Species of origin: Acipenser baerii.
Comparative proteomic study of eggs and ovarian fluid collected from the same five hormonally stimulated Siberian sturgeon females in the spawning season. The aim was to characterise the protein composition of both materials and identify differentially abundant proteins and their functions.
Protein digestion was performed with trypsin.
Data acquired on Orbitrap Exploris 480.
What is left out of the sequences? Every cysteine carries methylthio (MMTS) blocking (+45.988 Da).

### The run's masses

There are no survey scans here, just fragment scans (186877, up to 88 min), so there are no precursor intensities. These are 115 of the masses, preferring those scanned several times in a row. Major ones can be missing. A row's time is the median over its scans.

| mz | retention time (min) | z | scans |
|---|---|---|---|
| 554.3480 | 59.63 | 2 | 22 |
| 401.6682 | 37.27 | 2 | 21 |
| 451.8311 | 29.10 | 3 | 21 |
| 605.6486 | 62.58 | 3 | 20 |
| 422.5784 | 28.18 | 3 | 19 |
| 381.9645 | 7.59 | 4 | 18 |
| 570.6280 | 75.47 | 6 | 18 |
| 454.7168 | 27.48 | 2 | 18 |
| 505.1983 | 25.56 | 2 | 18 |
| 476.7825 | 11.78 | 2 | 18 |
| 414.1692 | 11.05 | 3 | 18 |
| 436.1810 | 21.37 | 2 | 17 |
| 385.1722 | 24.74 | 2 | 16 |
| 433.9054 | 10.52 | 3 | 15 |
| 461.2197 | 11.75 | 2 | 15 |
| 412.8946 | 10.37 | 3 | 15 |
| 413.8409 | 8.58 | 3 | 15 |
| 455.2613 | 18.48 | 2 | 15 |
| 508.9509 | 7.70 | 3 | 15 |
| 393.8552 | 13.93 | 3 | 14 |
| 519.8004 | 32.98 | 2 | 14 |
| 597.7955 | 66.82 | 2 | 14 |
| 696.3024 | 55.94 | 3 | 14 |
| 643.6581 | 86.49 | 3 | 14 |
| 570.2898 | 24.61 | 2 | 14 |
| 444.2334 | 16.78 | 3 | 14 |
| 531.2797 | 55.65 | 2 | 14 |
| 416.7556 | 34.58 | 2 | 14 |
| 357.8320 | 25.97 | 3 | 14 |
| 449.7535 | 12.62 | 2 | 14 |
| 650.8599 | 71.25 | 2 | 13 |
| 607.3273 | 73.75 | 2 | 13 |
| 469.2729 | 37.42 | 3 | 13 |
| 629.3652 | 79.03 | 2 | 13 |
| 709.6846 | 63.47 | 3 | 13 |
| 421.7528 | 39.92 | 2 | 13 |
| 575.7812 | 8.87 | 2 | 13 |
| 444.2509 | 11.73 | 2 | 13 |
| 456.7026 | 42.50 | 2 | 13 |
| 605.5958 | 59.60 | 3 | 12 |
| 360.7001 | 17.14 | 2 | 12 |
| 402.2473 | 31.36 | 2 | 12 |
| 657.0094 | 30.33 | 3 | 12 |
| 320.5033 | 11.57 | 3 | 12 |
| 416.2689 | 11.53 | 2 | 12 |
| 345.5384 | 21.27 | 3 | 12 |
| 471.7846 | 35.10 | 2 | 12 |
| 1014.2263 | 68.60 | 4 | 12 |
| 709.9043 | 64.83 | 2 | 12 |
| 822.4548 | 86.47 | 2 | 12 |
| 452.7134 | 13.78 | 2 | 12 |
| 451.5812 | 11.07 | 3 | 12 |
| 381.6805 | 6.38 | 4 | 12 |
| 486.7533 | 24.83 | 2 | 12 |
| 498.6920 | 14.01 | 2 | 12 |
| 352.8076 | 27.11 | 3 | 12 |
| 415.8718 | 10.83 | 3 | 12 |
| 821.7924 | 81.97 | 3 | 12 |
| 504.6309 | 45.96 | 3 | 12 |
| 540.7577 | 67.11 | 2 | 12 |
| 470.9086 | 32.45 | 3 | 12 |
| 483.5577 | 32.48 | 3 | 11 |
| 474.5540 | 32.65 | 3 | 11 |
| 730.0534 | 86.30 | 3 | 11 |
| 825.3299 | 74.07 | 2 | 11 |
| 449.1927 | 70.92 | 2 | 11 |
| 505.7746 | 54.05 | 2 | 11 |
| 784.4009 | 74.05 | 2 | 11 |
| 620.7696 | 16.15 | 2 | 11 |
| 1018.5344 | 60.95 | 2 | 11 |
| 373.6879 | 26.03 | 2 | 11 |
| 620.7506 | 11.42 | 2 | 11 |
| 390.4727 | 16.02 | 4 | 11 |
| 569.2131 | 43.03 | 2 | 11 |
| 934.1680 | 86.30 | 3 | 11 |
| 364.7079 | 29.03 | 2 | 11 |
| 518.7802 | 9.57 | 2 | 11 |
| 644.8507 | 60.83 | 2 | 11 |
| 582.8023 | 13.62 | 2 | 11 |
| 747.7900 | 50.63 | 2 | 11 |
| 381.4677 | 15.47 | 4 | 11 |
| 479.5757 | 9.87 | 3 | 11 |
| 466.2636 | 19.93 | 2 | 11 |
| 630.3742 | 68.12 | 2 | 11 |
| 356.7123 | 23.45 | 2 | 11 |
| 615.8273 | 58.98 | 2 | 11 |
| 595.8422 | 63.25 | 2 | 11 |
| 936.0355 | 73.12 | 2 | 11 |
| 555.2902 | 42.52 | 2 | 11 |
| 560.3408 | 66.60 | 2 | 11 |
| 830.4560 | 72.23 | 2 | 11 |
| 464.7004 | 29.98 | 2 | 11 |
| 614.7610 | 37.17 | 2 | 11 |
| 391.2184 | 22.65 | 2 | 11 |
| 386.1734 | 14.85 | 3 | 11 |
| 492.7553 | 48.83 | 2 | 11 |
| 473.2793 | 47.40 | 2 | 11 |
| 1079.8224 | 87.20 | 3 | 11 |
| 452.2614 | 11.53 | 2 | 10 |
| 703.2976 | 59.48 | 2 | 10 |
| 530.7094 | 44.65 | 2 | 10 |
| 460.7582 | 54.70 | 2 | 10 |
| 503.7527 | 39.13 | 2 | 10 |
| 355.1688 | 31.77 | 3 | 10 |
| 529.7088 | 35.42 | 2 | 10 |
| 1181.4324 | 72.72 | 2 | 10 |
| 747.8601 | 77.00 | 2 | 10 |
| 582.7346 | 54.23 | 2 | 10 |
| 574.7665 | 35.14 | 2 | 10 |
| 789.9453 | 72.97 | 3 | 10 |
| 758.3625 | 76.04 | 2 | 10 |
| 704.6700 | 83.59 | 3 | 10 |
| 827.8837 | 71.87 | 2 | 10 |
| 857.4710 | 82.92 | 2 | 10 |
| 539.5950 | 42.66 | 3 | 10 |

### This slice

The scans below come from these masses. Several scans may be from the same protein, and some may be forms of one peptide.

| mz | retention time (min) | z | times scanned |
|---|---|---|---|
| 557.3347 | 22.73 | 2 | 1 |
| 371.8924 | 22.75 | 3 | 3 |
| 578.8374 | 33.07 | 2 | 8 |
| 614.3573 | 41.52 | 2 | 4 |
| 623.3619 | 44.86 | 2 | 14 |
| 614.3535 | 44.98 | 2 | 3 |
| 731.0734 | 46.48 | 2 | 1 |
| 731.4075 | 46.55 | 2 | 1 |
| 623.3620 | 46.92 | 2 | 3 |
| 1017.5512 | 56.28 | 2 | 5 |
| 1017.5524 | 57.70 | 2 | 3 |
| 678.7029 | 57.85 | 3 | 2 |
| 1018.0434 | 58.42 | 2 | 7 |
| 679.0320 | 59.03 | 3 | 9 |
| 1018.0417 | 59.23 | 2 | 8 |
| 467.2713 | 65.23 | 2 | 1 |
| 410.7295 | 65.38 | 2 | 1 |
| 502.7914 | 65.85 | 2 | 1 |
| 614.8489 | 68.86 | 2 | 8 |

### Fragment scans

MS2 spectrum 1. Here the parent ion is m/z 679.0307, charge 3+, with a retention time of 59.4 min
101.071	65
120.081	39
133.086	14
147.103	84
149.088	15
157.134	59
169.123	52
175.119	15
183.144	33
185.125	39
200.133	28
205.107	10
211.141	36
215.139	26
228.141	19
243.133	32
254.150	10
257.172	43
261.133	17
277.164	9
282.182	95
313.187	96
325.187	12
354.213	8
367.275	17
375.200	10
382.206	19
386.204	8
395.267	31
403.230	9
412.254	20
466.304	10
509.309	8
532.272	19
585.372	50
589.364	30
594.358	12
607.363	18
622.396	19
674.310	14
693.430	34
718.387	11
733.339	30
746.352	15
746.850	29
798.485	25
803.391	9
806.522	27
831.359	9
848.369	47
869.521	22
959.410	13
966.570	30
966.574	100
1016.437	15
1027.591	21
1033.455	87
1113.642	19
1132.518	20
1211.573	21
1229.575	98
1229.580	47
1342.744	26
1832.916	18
Best hit: AIQVPLALPVGQN(+0.98)SNEQQK
Confidence: 75%
Also possible: AIQVPLALPVGQNSN(+0.98)EQQK (25%)
Too few site-determining ions to place the modification firmly.
Source protein: Vitellogenin (EOD39_12989, A0A662YPP2, Acipenser ruthenus)
Fragment assignments for the leading candidate: immonium Q = 101.071 | a(2) = 157.134 | b(2) = 185.125 | PVG internal = 254.150 | PLA internal = 282.182 | b(3) = 313.187 | QVP internal = 325.187 | PVGQ internal = 382.206 | y(3)-NH3 = 386.204 | PLAL internal = 395.267 | y(3) = 403.230 | b(4) = 412.254 | b(5) = 509.309 | y(4) = 532.272 | b(6) = 622.396 | b(7) = 693.430 | y(6) = 733.339 | b(8) = 806.522 | y(7)-NH3 = 831.359 | y(7) = 848.369 | y(8)-NH3 = 959.410 | y(9)-NH3 = 1016.437 | y(9) = 1033.455 | y(10) = 1132.518 | y(11)-H2O = 1211.573 | y(11) = 1229.575

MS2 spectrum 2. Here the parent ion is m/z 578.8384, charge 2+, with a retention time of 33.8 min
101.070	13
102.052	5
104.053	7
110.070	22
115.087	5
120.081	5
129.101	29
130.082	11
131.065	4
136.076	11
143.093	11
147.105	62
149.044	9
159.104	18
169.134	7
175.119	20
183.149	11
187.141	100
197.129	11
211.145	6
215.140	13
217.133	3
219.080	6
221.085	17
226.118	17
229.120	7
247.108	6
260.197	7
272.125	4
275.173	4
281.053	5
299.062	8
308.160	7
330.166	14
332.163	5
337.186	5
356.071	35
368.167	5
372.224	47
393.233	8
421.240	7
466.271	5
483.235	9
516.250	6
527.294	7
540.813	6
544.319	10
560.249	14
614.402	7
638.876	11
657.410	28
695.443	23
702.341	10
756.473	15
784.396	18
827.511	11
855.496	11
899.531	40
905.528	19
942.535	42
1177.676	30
Best hit: TIDAVIK(+43.01)TPR
Confidence: 90%
Also possible: none
Source protein: Vitellogenin (EOD39_12989, A0A662YPP2, Acipenser ruthenus)
Fragment assignments: y(1) = 175.119 | a(2) = 187.141 | b(2)-H2O = 197.129 | b(2) = 215.140 | b(3) = 330.166 | y(4)-NH3 = 527.294 | y(4) = 544.319 | y(5) = 657.410 | y(6) = 756.473 | y(7) = 827.511 | y(8) = 942.535

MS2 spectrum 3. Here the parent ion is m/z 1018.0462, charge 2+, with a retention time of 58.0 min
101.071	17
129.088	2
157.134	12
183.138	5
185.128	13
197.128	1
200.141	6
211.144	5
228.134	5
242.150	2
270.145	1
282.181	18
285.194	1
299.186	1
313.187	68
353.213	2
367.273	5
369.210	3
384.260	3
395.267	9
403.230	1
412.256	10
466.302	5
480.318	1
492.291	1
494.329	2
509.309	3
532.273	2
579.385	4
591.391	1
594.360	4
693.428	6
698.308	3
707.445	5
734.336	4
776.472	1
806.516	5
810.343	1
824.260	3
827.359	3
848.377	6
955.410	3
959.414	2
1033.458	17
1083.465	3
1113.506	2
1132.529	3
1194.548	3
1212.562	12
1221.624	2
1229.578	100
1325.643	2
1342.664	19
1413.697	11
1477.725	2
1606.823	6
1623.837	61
Best hit: AIQVPLALPVGQNSN(+0.98)EQQK
Confidence: 90%
Also possible: AIQVPLALPVGQN(+0.98)SNEQQK (5%)
Too few site-determining ions to place the modification firmly.
Source protein: Vitellogenin (EOD39_12989, A0A662YPP2, Acipenser ruthenus)
Fragment assignments for the leading candidate: immonium Q = 101.071 | a(2) = 157.134 | b(2) = 185.128 | VP internal = 197.128 | QV-CO internal = 200.141 | PL internal = 211.144 | QV internal = 228.134 | IQ internal = 242.150 | PLA internal = 282.181 | a(3) = 285.194 | b(3) = 313.187 | a(4) = 384.260 | PLAL internal = 395.267 | y(3) = 403.230 | b(4) = 412.256 | b(5) = 509.309 | y(4) = 532.273 | PLALPV internal = 591.391 | b(7) = 693.428 | y(6) = 734.336 | b(8) = 806.516 | y(7) = 848.377 | y(8)-NH3 = 959.414 | y(9) = 1033.458 | y(10) = 1132.529 | y(11)-NH3 = 1212.562 | y(11) = 1229.578 | y(12)-NH3 = 1325.643 | y(12) = 1342.664 | y(13) = 1413.697 | y(15)-NH3 = 1606.823 | y(15) = 1623.837

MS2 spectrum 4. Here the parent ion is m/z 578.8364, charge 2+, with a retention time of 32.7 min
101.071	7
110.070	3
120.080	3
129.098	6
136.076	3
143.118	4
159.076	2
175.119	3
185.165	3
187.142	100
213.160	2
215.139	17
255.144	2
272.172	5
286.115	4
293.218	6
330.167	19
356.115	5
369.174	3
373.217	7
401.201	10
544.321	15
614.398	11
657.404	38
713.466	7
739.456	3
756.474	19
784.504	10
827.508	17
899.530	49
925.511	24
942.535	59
Same precursor as scan 2. The peaks in common include that scan's b(2), b(3), y(1), y(4), y(5), y(6), y(7) and y(8).
Best hit: TIDAVIK(+43.01)TPR
Confidence: 90%
Also possible: none
Source protein: Vitellogenin (EOD39_12989, A0A662YPP2, Acipenser ruthenus)
Fragment assignments: y(1) = 175.119 | VI-CO internal = 185.165 | a(2) = 187.142 | VI internal = 213.160 | b(2) = 215.139 | y(2)-NH3 = 255.144 | y(2) = 272.172 | b(3) = 330.167 | y(3) = 373.217 | b(4) = 401.201 | y(4) = 544.321 | y(5) = 657.404 | y(6) = 756.474 | y(7) = 827.508 | y(8)-NH3 = 925.511 | y(8) = 942.535

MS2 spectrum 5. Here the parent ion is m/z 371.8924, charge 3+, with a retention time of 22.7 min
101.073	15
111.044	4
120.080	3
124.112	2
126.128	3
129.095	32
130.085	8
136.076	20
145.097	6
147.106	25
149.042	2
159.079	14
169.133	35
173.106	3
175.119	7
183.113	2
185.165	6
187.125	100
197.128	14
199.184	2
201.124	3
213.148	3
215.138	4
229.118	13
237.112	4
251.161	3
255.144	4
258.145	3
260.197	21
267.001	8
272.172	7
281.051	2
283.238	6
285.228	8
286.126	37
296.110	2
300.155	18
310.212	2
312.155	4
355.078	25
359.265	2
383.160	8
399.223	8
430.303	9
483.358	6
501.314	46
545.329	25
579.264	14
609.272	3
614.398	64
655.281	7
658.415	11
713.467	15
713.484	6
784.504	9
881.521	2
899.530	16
Against scan 4, the neutral mass is about 43.00 Da lighter. Shared peaks include scan 4's b(2), y(1) and y(2). Moved by the same mass: scan 4's y(4) to 501.314, y(5) to 614.398, y(6) to 713.467, y(7) to 784.504, y(8) to 899.530.
Best hit: TIDAVIKTPR
Confidence: 99%
Also possible: none
Source protein: Vitellogenin (EOD39_12989, A0A662YPP2, Acipenser ruthenus)
Fragment assignments: y(1) = 175.119 | b(2)-H2O = 197.128 | b(2) = 215.138 | y(4)^2+ = 251.161 | y(2)-NH3 = 255.144 | y(2) = 272.172 | IDA internal = 300.155 | b(3)-H2O = 312.155 | IDAV internal = 399.223 | y(4) = 501.314 | y(5) = 614.398 | y(6) = 713.467 | y(7) = 784.504 | y(8)-H2O = 881.521 | y(8) = 899.530

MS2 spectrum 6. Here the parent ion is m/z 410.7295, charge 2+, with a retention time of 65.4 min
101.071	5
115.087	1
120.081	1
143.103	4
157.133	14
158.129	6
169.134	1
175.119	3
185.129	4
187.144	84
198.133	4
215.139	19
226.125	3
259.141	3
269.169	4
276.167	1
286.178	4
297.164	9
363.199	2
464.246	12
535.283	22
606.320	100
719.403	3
Best hit: TLAATSTR
Confidence: 99%
Also possible: none
Source protein: Vitellogenin (EOD39_12989, A0A662YPP2, Acipenser ruthenus)
Fragment assignments: LA-CO internal = 157.133 | y(1) = 175.119 | LA internal = 185.129 | a(2) = 187.144 | b(2) = 215.139 | y(2)-NH3 = 259.141 | y(2) = 276.167 | b(3) = 286.178 | y(3) = 363.199 | y(4) = 464.246 | y(5) = 535.283 | y(6) = 606.320 | y(7) = 719.403

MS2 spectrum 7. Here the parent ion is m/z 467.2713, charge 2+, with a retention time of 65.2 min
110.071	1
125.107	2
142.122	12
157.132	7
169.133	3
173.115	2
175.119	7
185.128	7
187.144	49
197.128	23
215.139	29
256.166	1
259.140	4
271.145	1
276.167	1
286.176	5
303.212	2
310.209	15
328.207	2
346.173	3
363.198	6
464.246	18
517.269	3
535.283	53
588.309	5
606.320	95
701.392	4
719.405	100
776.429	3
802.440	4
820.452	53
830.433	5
Against scan 6, this peptide measures about 113.08 Da heavier. Shared peaks include scan 6's y(1), y(2), y(3), y(4), y(5), y(6) and y(7).
Best hit: ITLAATSTR
Confidence: 99%
Also possible: none
Source protein: Vitellogenin (EOD39_12989, A0A662YPP2, Acipenser ruthenus)
Fragment assignments: LA-CO internal = 157.132 | y(1) = 175.119 | LA internal = 185.128 | a(2) = 187.144 | b(2)-H2O = 197.128 | b(2) = 215.139 | LAA internal = 256.166 | y(2)-NH3 = 259.140 | y(2) = 276.167 | TLA internal = 286.176 | b(3)-H2O = 310.209 | y(3)-NH3 = 346.173 | y(3) = 363.198 | y(4) = 464.246 | y(5)-H2O = 517.269 | y(5) = 535.283 | y(6)-H2O = 588.309 | y(6) = 606.320 | y(7)-H2O = 701.392 | y(7) = 719.405 | y(8)-H2O = 802.440 | y(8) = 820.452

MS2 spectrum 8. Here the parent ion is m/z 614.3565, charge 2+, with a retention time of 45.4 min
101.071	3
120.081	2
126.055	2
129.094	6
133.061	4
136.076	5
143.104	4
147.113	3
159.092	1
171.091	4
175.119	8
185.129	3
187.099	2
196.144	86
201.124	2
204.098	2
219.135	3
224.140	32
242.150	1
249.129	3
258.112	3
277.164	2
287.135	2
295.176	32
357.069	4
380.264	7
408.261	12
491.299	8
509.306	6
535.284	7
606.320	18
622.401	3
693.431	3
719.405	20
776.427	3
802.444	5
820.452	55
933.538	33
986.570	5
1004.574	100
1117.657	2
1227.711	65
Best hit: unidentified

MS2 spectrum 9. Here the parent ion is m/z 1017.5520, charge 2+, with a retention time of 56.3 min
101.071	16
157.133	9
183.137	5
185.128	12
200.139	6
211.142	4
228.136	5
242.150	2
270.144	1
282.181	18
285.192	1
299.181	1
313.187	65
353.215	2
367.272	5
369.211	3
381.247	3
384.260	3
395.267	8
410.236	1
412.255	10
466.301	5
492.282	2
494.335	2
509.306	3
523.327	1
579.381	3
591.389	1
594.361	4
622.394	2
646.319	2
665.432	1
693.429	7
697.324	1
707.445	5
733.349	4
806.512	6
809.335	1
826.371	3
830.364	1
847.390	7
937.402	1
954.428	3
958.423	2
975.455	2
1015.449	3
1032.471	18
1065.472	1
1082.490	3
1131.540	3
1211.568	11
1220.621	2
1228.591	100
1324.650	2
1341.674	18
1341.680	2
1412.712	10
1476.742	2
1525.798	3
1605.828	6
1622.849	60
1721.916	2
Against scan 3, this peptide measures about 0.99 Da lighter. The peaks in common include scan 3's b(2), b(3), b(4), b(5), b(7) and b(8). Shifted by that mass: that scan's y(6) to 733.349, y(7) to 847.390, y(9) to 1032.471, y(10) to 1131.540, y(11) to 1228.591.
Best hit: AIQVPLALPVGQNSNEQQK
Confidence: 99%
Also possible: none
Source protein: Vitellogenin (EOD39_12989, A0A662YPP2, Acipenser ruthenus)
Fragment assignments: immonium Q = 101.071 | a(2) = 157.133 | b(2) = 185.128 | QV-CO internal = 200.139 | QV internal = 228.136 | IQ internal = 242.150 | PLA internal = 282.181 | a(3) = 285.192 | b(3) = 313.187 | VPLA internal = 381.247 | a(4) = 384.260 | PLAL internal = 395.267 | b(4) = 412.255 | b(5)-NH3 = 492.282 | b(5) = 509.306 | PLALPV internal = 591.389 | b(6) = 622.394 | y(5) = 646.319 | a(7) = 665.432 | b(7) = 693.429 | y(6) = 733.349 | b(8) = 806.512 | y(7)-NH3 = 830.364 | y(7) = 847.390 | y(8)-NH3 = 958.423 | y(8) = 975.455 | y(9)-NH3 = 1015.449 | y(9) = 1032.471 | y(10) = 1131.540 | y(11)-NH3 = 1211.568 | y(11) = 1228.591 | y(12)-NH3 = 1324.650 | y(12) = 1341.674 | y(13) = 1412.712 | y(14) = 1525.798 | y(15)-NH3 = 1605.828 | y(15) = 1622.849 | y(16) = 1721.916

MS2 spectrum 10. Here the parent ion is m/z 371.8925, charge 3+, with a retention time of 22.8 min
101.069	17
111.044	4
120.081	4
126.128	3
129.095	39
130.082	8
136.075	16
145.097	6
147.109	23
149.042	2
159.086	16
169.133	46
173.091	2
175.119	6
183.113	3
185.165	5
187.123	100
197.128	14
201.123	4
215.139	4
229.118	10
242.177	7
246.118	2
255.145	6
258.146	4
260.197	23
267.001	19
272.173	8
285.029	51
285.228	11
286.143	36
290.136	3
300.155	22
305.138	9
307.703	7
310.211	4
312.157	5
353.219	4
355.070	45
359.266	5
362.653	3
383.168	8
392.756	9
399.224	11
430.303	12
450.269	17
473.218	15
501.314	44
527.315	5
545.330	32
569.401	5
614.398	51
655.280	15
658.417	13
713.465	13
Same precursor as scan 5 and at about the same time. Recurring here: scan 5's b(2), y(1), y(2), y(4), y(5) and y(6).
Best hit: TIDAVIKTPR
Confidence: 99%
Also possible: none
Source protein: Vitellogenin (EOD39_12989, A0A662YPP2, Acipenser ruthenus)
Fragment assignments: y(1) = 175.119 | b(2)-H2O = 197.128 | b(2) = 215.139 | y(2)-NH3 = 255.145 | y(2) = 272.173 | IDA internal = 300.155 | y(5)^2+ = 307.703 | b(3)-H2O = 312.157 | y(7)^2+ = 392.756 | IDAV internal = 399.224 | y(8)^2+ = 450.269 | y(4) = 501.314 | y(5) = 614.398 | y(6) = 713.465

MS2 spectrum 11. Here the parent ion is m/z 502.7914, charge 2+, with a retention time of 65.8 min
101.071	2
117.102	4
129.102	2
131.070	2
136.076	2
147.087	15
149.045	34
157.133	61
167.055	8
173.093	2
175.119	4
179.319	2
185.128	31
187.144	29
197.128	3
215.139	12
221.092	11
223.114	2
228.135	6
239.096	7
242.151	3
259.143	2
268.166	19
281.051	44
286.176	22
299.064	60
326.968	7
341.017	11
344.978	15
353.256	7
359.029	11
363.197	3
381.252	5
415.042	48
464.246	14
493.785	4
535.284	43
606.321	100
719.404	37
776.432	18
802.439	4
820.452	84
Against scan 7, this peptide measures about 71.04 Da heavier. Shared peaks include scan 7's y(1), y(3), y(4), y(5), y(6), y(7) and y(8). Moved by the same mass: that scan's b(2) to 286.176 (b(3) here).
Best hit: AITLAATSTR
Confidence: 99%
Also possible: none
Source protein: Vitellogenin (EOD39_12989, A0A662YPP2, Acipenser ruthenus)
Fragment assignments: a(2) = 157.133 | AT internal = 173.093 | y(1) = 175.119 | b(2) = 185.128 | IT-CO internal = 187.144 | IT-H2O internal = 197.128 | IT internal = 215.139 | y(2)-NH3 = 259.143 | b(3)-H2O = 268.166 | b(3) = 286.176 | y(3) = 363.197 | b(4)-H2O = 381.252 | y(4) = 464.246 | prec-H2O^2+ = 493.785 | y(5) = 535.284 | y(6) = 606.321 | y(7) = 719.404 | y(8)-H2O = 802.439 | y(8) = 820.452

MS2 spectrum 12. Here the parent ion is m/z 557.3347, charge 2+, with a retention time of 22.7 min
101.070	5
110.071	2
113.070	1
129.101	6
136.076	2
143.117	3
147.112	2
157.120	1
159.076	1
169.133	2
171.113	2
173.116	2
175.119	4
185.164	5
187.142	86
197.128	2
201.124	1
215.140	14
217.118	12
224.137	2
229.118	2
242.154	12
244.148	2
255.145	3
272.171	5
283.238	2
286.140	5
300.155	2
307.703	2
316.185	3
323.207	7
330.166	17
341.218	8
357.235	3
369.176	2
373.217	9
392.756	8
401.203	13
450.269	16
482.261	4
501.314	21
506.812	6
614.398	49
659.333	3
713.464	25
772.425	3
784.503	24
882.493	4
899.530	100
The same neutral mass as scan 5, at another charge and at about the same time. Shared peaks include that scan's b(2), y(1), y(2), y(4), y(5), y(6), y(7) and y(8).
Best hit: TIDAVIKTPR
Confidence: 99%
Also possible: none
Source protein: Vitellogenin (EOD39_12989, A0A662YPP2, Acipenser ruthenus)
Fragment assignments: AV-CO internal = 143.117 | AV internal = 171.113 | y(1) = 175.119 | a(2) = 187.142 | b(2)-H2O = 197.128 | ID-CO internal = 201.124 | b(2) = 215.140 | ID internal = 229.118 | y(2)-NH3 = 255.145 | y(2) = 272.171 | DAV internal = 286.140 | IDA internal = 300.155 | y(5)^2+ = 307.703 | b(3) = 330.166 | y(6)^2+ = 357.235 | y(3) = 373.217 | y(7)^2+ = 392.756 | b(4) = 401.203 | y(8)^2+ = 450.269 | b(5)-H2O = 482.261 | y(4) = 501.314 | y(9)^2+ = 506.812 | y(5) = 614.398 | y(6) = 713.464 | y(7) = 784.503 | y(8) = 899.530

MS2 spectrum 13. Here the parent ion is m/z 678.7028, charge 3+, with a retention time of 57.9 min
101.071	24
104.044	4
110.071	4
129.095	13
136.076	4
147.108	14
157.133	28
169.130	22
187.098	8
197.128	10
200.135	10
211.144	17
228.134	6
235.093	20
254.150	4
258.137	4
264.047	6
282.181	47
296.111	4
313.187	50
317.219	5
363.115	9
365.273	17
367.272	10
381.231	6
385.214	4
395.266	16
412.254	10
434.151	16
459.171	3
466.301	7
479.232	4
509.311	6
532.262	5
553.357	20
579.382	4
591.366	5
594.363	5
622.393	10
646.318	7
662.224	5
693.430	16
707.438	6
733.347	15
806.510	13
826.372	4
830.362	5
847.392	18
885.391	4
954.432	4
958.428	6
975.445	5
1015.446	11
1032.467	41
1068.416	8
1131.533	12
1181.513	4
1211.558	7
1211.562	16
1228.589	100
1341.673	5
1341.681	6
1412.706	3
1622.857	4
The same neutral mass as scan 9, in a different charge state, but 2 min later. Recurring here: scan 9's y(7), y(8), y(9), y(10), y(11), y(12), y(13) and y(15).
Best hit: AIQVPLALPVGQNSNEQQK
Confidence: 99%
Also possible: none
Source protein: Vitellogenin (EOD39_12989, A0A662YPP2, Acipenser ruthenus)
Fragment assignments: immonium Q = 101.071 | a(2) = 157.133 | VP internal = 197.128 | PL internal = 211.144 | QV internal = 228.134 | PVG internal = 254.150 | PLA internal = 282.181 | b(3) = 313.187 | PLAL internal = 395.266 | b(4) = 412.254 | b(5) = 509.311 | b(6) = 622.393 | y(5) = 646.318 | b(7) = 693.430 | y(6) = 733.347 | b(8) = 806.510 | y(7)-NH3 = 830.362 | y(7) = 847.392 | y(8)-NH3 = 958.428 | y(8) = 975.445 | y(9)-NH3 = 1015.446 | y(9) = 1032.467 | y(10) = 1131.533 | y(11)-NH3 = 1211.562 | y(11) = 1228.589 | y(12) = 1341.673 | y(13) = 1412.706 | y(15) = 1622.857

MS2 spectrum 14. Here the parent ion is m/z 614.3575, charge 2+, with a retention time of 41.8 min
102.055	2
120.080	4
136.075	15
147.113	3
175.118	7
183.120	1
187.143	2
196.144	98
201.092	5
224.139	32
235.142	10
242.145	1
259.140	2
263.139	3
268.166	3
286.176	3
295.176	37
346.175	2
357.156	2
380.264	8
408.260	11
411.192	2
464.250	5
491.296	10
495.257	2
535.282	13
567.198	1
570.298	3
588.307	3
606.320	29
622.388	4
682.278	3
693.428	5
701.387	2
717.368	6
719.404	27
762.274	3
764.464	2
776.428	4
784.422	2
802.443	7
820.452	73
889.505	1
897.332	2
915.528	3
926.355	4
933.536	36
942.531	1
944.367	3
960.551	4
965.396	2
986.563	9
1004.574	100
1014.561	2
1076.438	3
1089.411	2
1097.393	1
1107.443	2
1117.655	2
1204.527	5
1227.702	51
Best hit: unidentified

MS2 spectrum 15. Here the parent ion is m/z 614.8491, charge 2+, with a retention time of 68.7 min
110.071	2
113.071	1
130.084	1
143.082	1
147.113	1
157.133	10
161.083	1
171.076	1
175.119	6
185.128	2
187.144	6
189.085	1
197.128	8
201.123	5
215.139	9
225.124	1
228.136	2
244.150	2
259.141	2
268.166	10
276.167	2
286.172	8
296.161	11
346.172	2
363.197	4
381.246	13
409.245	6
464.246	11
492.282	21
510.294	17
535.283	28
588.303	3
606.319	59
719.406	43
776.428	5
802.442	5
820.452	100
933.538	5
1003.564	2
Compared with scan 11, this peptide measures about 224.12 Da heavier. Recurring here: scan 11's y(1), y(3), y(4), y(5), y(6), y(7) and y(8). Moved by the same mass: scan 11's b(2) to 409.245 (b(4) here), b(3) to 510.294 (b(5) here).
Best hit: (-17.03)-QIAITLAATSTR
Confidence: 99%
Also possible: none
Source protein: Vitellogenin (EOD39_12989, A0A662YPP2, Acipenser ruthenus)
Fragment assignments: AA internal = 143.082 | IA-CO internal = 157.133 | TS-H2O internal = 171.076 | y(1) = 175.119 | IA internal = 185.128 | IT-CO internal = 187.144 | TS internal = 189.085 | a(2) = 197.128 | IT internal = 215.139 | b(2) = 225.124 | y(2)-NH3 = 259.141 | a(3) = 268.166 | y(2) = 276.167 | b(3) = 296.161 | y(3)-NH3 = 346.172 | y(3) = 363.197 | b(4) = 409.245 | y(4) = 464.246 | b(5)-H2O = 492.282 | b(5) = 510.294 | y(5) = 535.283 | y(6) = 606.319 | y(7) = 719.406 | y(8)-H2O = 802.442 | y(8) = 820.452 | y(9) = 933.538

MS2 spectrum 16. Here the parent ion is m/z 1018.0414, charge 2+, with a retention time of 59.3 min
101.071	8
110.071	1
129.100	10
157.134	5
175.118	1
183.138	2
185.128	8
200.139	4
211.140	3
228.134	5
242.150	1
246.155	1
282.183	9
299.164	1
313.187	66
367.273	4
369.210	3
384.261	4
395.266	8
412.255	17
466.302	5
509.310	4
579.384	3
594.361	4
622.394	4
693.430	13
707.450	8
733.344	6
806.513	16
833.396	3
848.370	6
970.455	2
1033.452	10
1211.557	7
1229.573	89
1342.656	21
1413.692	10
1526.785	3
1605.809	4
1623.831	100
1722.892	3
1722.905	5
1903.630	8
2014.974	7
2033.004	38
The same precursor as scan 3. A modification may sit on another residue here, which would move the fragments between the two sites. Shared peaks include scan 3's b(7), b(8), y(7), y(9), y(11), y(12), y(13) and y(15).
Best hit: AIQVPLALPVGQN(+0.98)SNEQQK
Confidence: 95%
Also possible: none
Source protein: Vitellogenin (EOD39_12989, A0A662YPP2, Acipenser ruthenus)
Fragment assignments: immonium Q = 101.071 | a(2) = 157.134 | b(2) = 185.128 | QV-CO internal = 200.139 | QV internal = 228.134 | IQ internal = 242.150 | PLA internal = 282.183 | b(3) = 313.187 | a(4) = 384.261 | PLAL internal = 395.266 | b(4) = 412.255 | b(5) = 509.310 | b(6) = 622.394 | b(7) = 693.430 | y(6) = 733.344 | b(8) = 806.513 | y(7) = 848.370 | y(9) = 1033.452 | y(11)-H2O = 1211.557 | y(11) = 1229.573 | y(12) = 1342.656 | y(13) = 1413.692 | y(14) = 1526.785 | y(15)-H2O = 1605.809 | y(15) = 1623.831 | y(16) = 1722.905

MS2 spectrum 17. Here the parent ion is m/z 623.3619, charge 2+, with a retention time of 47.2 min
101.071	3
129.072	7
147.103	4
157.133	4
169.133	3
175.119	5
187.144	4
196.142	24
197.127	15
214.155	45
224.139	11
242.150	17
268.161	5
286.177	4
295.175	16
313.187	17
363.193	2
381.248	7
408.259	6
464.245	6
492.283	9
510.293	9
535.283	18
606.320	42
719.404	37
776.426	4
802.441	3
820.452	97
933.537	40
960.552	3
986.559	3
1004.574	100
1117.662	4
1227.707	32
Against scan 15, this peptide measures about 17.03 Da heavier. Shared peaks include scan 15's y(1), y(4), y(5), y(6), y(7), y(8) and y(9). Shifted by that mass: scan 15's b(2) to 242.150, b(3) to 313.187.
Best hit: QIAITLAATSTR
Confidence: 99%
Also possible: none
Source protein: Vitellogenin (EOD39_12989, A0A662YPP2, Acipenser ruthenus)
Fragment assignments: a(1) = 101.071 | y(1) = 175.119 | a(2) = 214.155 | b(2)-H2O = 224.139 | b(2) = 242.150 | AIT internal = 286.177 | b(3)-H2O = 295.175 | b(3) = 313.187 | b(4)-H2O = 408.259 | y(4) = 464.245 | b(5)-NH3 = 510.293 | y(5) = 535.283 | y(6) = 606.320 | y(7) = 719.404 | y(8)-H2O = 802.441 | y(8) = 820.452 | y(9) = 933.537 | y(10)-H2O = 986.559 | y(10) = 1004.574 | y(11) = 1117.662

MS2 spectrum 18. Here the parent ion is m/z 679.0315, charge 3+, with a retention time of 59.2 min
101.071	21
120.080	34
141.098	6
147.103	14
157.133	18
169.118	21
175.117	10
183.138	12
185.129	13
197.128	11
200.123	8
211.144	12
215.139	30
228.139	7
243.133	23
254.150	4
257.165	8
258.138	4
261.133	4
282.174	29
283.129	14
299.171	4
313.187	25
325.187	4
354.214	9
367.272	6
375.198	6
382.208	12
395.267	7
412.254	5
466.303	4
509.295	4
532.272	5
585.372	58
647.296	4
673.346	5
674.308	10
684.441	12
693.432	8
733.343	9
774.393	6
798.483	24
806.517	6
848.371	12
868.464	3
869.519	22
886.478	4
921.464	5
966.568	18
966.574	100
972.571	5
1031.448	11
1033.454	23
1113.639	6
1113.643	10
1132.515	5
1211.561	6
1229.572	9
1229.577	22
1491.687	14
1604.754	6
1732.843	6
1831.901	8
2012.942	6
Same neutral mass as scan 16, in a different charge state and at about the same time. Shared peaks include scan 16's b(3), b(4), b(7), b(8), y(6), y(7), y(9) and y(11).
Best hit: AIQVPLALPVGQN(+0.98)SNEQQK
Confidence: 55%
Also possible: AIQVPLALPVGQNSN(+0.98)EQQK (45%)
Too few site-determining ions to place the modification firmly.
Source protein: Vitellogenin (EOD39_12989, A0A662YPP2, Acipenser ruthenus)
Fragment assignments for the leading candidate: immonium Q = 101.071 | a(2) = 157.133 | b(2) = 185.129 | b(3) = 313.187 | b(4) = 412.254 | y(4) = 532.272 | prec-NH3^3+ = 673.346 | b(7) = 693.432 | y(6) = 733.343 | b(8) = 806.517 | y(7) = 848.371 | y(9) = 1033.454 | y(10) = 1132.515 | y(11)-H2O = 1211.561 | y(11) = 1229.577

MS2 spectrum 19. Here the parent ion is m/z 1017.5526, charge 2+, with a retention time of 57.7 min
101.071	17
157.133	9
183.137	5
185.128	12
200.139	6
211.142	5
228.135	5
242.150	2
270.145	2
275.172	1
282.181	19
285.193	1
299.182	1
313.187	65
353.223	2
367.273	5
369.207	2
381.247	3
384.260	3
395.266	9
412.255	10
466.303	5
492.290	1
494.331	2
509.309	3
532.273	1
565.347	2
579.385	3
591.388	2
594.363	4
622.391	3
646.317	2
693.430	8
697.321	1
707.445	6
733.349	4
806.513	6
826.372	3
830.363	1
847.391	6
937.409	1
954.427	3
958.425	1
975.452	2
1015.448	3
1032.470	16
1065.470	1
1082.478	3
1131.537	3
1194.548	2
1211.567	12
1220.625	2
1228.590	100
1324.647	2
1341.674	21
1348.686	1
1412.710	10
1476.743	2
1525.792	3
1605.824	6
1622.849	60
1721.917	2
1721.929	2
Same precursor as scan 9. Shared peaks include scan 9's y(9), y(10), y(11), y(12), y(13), y(14), y(15) and y(16).
Best hit: AIQVPLALPVGQNSNEQQK
Confidence: 99%
Also possible: none
Source protein: Vitellogenin (EOD39_12989, A0A662YPP2, Acipenser ruthenus)
Fragment assignments: immonium Q = 101.071 | a(2) = 157.133 | b(2) = 185.128 | QV-CO internal = 200.139 | PL internal = 211.142 | QV internal = 228.135 | IQ internal = 242.150 | y(2) = 275.172 | PLA internal = 282.181 | a(3) = 285.193 | b(3) = 313.187 | VPLA internal = 381.247 | a(4) = 384.260 | PLAL internal = 395.266 | b(4) = 412.255 | b(5) = 509.309 | y(4) = 532.273 | PLALPV internal = 591.388 | b(6) = 622.391 | y(5) = 646.317 | b(7) = 693.430 | y(6) = 733.349 | b(8) = 806.513 | y(7)-NH3 = 830.363 | y(7) = 847.391 | y(8)-NH3 = 958.425 | y(8) = 975.452 | y(9)-NH3 = 1015.448 | y(9) = 1032.470 | y(10) = 1131.537 | y(11)-NH3 = 1211.567 | y(11) = 1228.590 | y(12)-NH3 = 1324.647 | y(12) = 1341.674 | y(13) = 1412.710 | y(14) = 1525.792 | y(15)-NH3 = 1605.824 | y(15) = 1622.849 | y(16) = 1721.917

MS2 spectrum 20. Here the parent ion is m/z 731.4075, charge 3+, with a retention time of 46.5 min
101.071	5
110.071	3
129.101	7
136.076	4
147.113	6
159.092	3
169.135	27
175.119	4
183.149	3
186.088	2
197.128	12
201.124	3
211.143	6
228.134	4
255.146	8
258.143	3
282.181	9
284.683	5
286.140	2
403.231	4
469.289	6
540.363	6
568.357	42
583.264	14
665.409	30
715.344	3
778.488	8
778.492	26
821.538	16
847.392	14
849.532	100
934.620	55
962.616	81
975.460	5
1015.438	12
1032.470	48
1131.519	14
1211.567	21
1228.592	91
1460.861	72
Best hit: RAIQVPLALPVGQNSNEQQK as its M+2 isotope
Confidence: 99%
Also possible: none
Source protein: Vitellogenin (EOD39_12989, A0A662YPP2, Acipenser ruthenus)
Fragment assignments: immonium Q = 101.071 | y(1)-H2O = 129.101 | y(1) = 147.113 | VP-CO internal = 169.135 | PL-CO internal = 183.149 | GQ internal = 186.088 | VP internal = 197.128 | PL internal = 211.143 | QV internal = 228.134 | y(2)-NH3 = 258.143 | PLA internal = 282.181 | b(5)^2+ = 284.683 | y(3) = 403.231 | b(4) = 469.289 | a(5) = 540.363 | b(5) = 568.357 | b(6) = 665.409 | y(6)-H2O = 715.344 | b(7) = 778.492 | a(8) = 821.538 | y(7) = 847.392 | b(8) = 849.532 | a(9) = 934.620 | b(9) = 962.616 | y(8) = 975.460 | y(9)-NH3 = 1015.438 | y(9) = 1032.470 | y(11)-NH3 = 1211.567 | y(11) = 1228.592

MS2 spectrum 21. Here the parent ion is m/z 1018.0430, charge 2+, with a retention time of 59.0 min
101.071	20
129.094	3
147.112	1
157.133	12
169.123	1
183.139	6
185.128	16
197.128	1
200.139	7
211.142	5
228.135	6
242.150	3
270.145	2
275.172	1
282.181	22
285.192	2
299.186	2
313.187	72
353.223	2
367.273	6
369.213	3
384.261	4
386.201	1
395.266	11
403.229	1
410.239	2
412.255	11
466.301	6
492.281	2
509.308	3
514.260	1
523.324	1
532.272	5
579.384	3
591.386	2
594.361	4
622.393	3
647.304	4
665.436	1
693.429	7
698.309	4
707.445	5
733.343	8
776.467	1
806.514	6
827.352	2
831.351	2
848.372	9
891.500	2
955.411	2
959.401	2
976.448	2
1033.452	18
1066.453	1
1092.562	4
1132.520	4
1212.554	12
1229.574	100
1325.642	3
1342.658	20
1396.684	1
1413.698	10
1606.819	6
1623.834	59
The same precursor as scan 16 and at about the same time. A modification may sit on another residue here, which would move the fragments between the two sites. The peaks in common include scan 16's b(7), b(8), y(7), y(9), y(11), y(12), y(13) and y(15).
Best hit: AIQVPLALPVGQNSN(+0.98)EQQK
Confidence: 70%
Also possible: AIQVPLALPVGQN(+0.98)SNEQQK (30%)
Too few site-determining ions to place the modification firmly.
Source protein: Vitellogenin (EOD39_12989, A0A662YPP2, Acipenser ruthenus)
Fragment assignments for the leading candidate: immonium Q = 101.071 | y(1) = 147.112 | a(2) = 157.133 | b(2) = 185.128 | VP internal = 197.128 | QV-CO internal = 200.139 | PL internal = 211.142 | QV internal = 228.135 | IQ internal = 242.150 | y(2) = 275.172 | PLA internal = 282.181 | a(3) = 285.192 | b(3) = 313.187 | a(4) = 384.261 | y(3)-NH3 = 386.201 | PLAL internal = 395.266 | y(3) = 403.229 | b(4) = 412.255 | b(5)-NH3 = 492.281 | b(5) = 509.308 | y(4)-H2O = 514.260 | y(4) = 532.272 | PLALPV internal = 591.386 | b(6) = 622.393 | y(5) = 647.304 | a(7) = 665.436 | b(7) = 693.429 | b(8) = 806.514 | y(7)-NH3 = 831.351 | y(7) = 848.372 | y(8)-NH3 = 959.401 | y(9) = 1033.452 | y(10) = 1132.520 | y(11)-NH3 = 1212.554 | y(11) = 1229.574 | y(12)-NH3 = 1325.642 | y(12) = 1342.658 | y(13) = 1413.698 | y(15)-NH3 = 1606.819 | y(15) = 1623.834

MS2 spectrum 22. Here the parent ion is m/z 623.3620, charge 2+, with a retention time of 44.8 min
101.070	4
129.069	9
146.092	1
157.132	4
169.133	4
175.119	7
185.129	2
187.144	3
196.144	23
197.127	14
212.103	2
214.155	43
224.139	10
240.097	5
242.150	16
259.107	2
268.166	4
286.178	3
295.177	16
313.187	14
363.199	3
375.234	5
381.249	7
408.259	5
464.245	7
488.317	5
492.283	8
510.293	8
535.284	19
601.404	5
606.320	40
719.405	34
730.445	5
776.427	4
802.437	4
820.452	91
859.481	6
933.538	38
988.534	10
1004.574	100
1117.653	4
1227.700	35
The same precursor as scan 17, but 2 min earlier. The peaks in common include that scan's y(4), y(5), y(6), y(7), y(8), y(9), y(10) and y(11).
Best hit: QIAITLAATSTR
Confidence: 99%
Also possible: none
Source protein: Vitellogenin (EOD39_12989, A0A662YPP2, Acipenser ruthenus)
Fragment assignments: a(1) = 101.070 | IA-CO internal = 157.132 | y(1) = 175.119 | IA internal = 185.129 | a(2) = 214.155 | b(2)-H2O = 224.139 | b(2) = 242.150 | AIT-H2O internal = 268.166 | AIT internal = 286.178 | b(3)-H2O = 295.177 | b(3) = 313.187 | y(3) = 363.199 | b(4)-H2O = 408.259 | y(4) = 464.245 | b(5)-NH3 = 510.293 | y(5) = 535.284 | y(6) = 606.320 | y(7) = 719.405 | y(8)-H2O = 802.437 | y(8) = 820.452 | y(9) = 933.538 | y(10) = 1004.574 | y(11) = 1117.653

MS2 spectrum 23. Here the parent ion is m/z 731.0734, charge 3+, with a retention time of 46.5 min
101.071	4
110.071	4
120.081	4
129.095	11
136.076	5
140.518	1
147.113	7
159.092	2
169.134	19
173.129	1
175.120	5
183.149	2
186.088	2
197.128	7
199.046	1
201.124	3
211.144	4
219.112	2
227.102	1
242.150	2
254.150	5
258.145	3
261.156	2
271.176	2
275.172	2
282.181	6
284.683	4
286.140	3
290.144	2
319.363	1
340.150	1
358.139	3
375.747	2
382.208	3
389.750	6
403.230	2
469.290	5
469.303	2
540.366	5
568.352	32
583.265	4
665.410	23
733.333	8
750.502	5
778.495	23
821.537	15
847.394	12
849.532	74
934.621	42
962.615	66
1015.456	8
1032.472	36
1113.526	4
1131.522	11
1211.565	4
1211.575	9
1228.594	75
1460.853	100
Best hit: RAIQVPLALPVGQNSNEQQK as its M+1 isotope
Confidence: 99%
Also possible: none
Source protein: Vitellogenin (EOD39_12989, A0A662YPP2, Acipenser ruthenus)
Fragment assignments: immonium Q = 101.071 | y(1) = 147.113 | VP-CO internal = 169.134 | PL-CO internal = 183.149 | GQ internal = 186.088 | VP internal = 197.128 | PL internal = 211.144 | IQ internal = 242.150 | PVG internal = 254.150 | y(2)-NH3 = 258.145 | y(2) = 275.172 | PLA internal = 282.181 | b(5)^2+ = 284.683 | PVGQ internal = 382.208 | b(7)^2+ = 389.750 | y(3) = 403.230 | b(4) = 469.290 | a(5) = 540.366 | b(5) = 568.352 | b(6) = 665.410 | a(7) = 750.502 | b(7) = 778.495 | a(8) = 821.537 | y(7) = 847.394 | b(8) = 849.532 | a(9) = 934.621 | b(9) = 962.615 | y(9) = 1032.472 | y(10)-H2O = 1113.526 | y(11)-NH3 = 1211.565 | y(11) = 1228.594

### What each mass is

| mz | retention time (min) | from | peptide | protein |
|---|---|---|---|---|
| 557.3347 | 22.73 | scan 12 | TIDAVIKTPR | Vitellogenin (A0A662YPP2) |
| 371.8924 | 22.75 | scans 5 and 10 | TIDAVIKTPR | Vitellogenin (A0A662YPP2) |
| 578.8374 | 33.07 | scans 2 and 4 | TIDAVIK(+43.01)TPR | Vitellogenin (A0A662YPP2) |
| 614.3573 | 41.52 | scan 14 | unknown | - |
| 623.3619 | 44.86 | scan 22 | QIAITLAATSTR | Vitellogenin (A0A662YPP2) |
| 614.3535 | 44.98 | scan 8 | unknown | - |
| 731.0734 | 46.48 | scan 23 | RAIQVPLALPVGQNSNEQQK as its M+1 isotope | Vitellogenin (A0A662YPP2) |
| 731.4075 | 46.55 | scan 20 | RAIQVPLALPVGQNSNEQQK as its M+2 isotope | Vitellogenin (A0A662YPP2) |
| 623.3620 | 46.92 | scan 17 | QIAITLAATSTR | Vitellogenin (A0A662YPP2) |
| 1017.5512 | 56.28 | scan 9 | AIQVPLALPVGQNSNEQQK | Vitellogenin (A0A662YPP2) |
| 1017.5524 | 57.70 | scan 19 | AIQVPLALPVGQNSNEQQK | Vitellogenin (A0A662YPP2) |
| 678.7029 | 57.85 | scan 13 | AIQVPLALPVGQNSNEQQK | Vitellogenin (A0A662YPP2) |
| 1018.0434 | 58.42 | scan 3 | AIQVPLALPVGQNSN(+0.98)EQQK (site uncertain) | Vitellogenin (A0A662YPP2) |
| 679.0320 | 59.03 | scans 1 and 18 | AIQVPLALPVGQN(+0.98)SNEQQK (site uncertain) | Vitellogenin (A0A662YPP2) |
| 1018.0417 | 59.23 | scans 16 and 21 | AIQVPLALPVGQN(+0.98)SNEQQK | Vitellogenin (A0A662YPP2) |
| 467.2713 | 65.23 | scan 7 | ITLAATSTR | Vitellogenin (A0A662YPP2) |
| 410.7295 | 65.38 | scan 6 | TLAATSTR | Vitellogenin (A0A662YPP2) |
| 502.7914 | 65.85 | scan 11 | AITLAATSTR | Vitellogenin (A0A662YPP2) |
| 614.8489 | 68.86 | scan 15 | (-17.03)-QIAITLAATSTR | Vitellogenin (A0A662YPP2) |

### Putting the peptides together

- Scans 1, 2, 3, 4, 5, 6, 7, 9, 10, 11, 12, 13, 15, 16, 17, 18, 19, 20, 21, 22 and 23: 7 peptides of Vitellogenin (EOD39_12989, A0A662YPP2, Acipenser ruthenus). These scans cover residues 1299-1320 and 1326-1345 of its 1635 residues.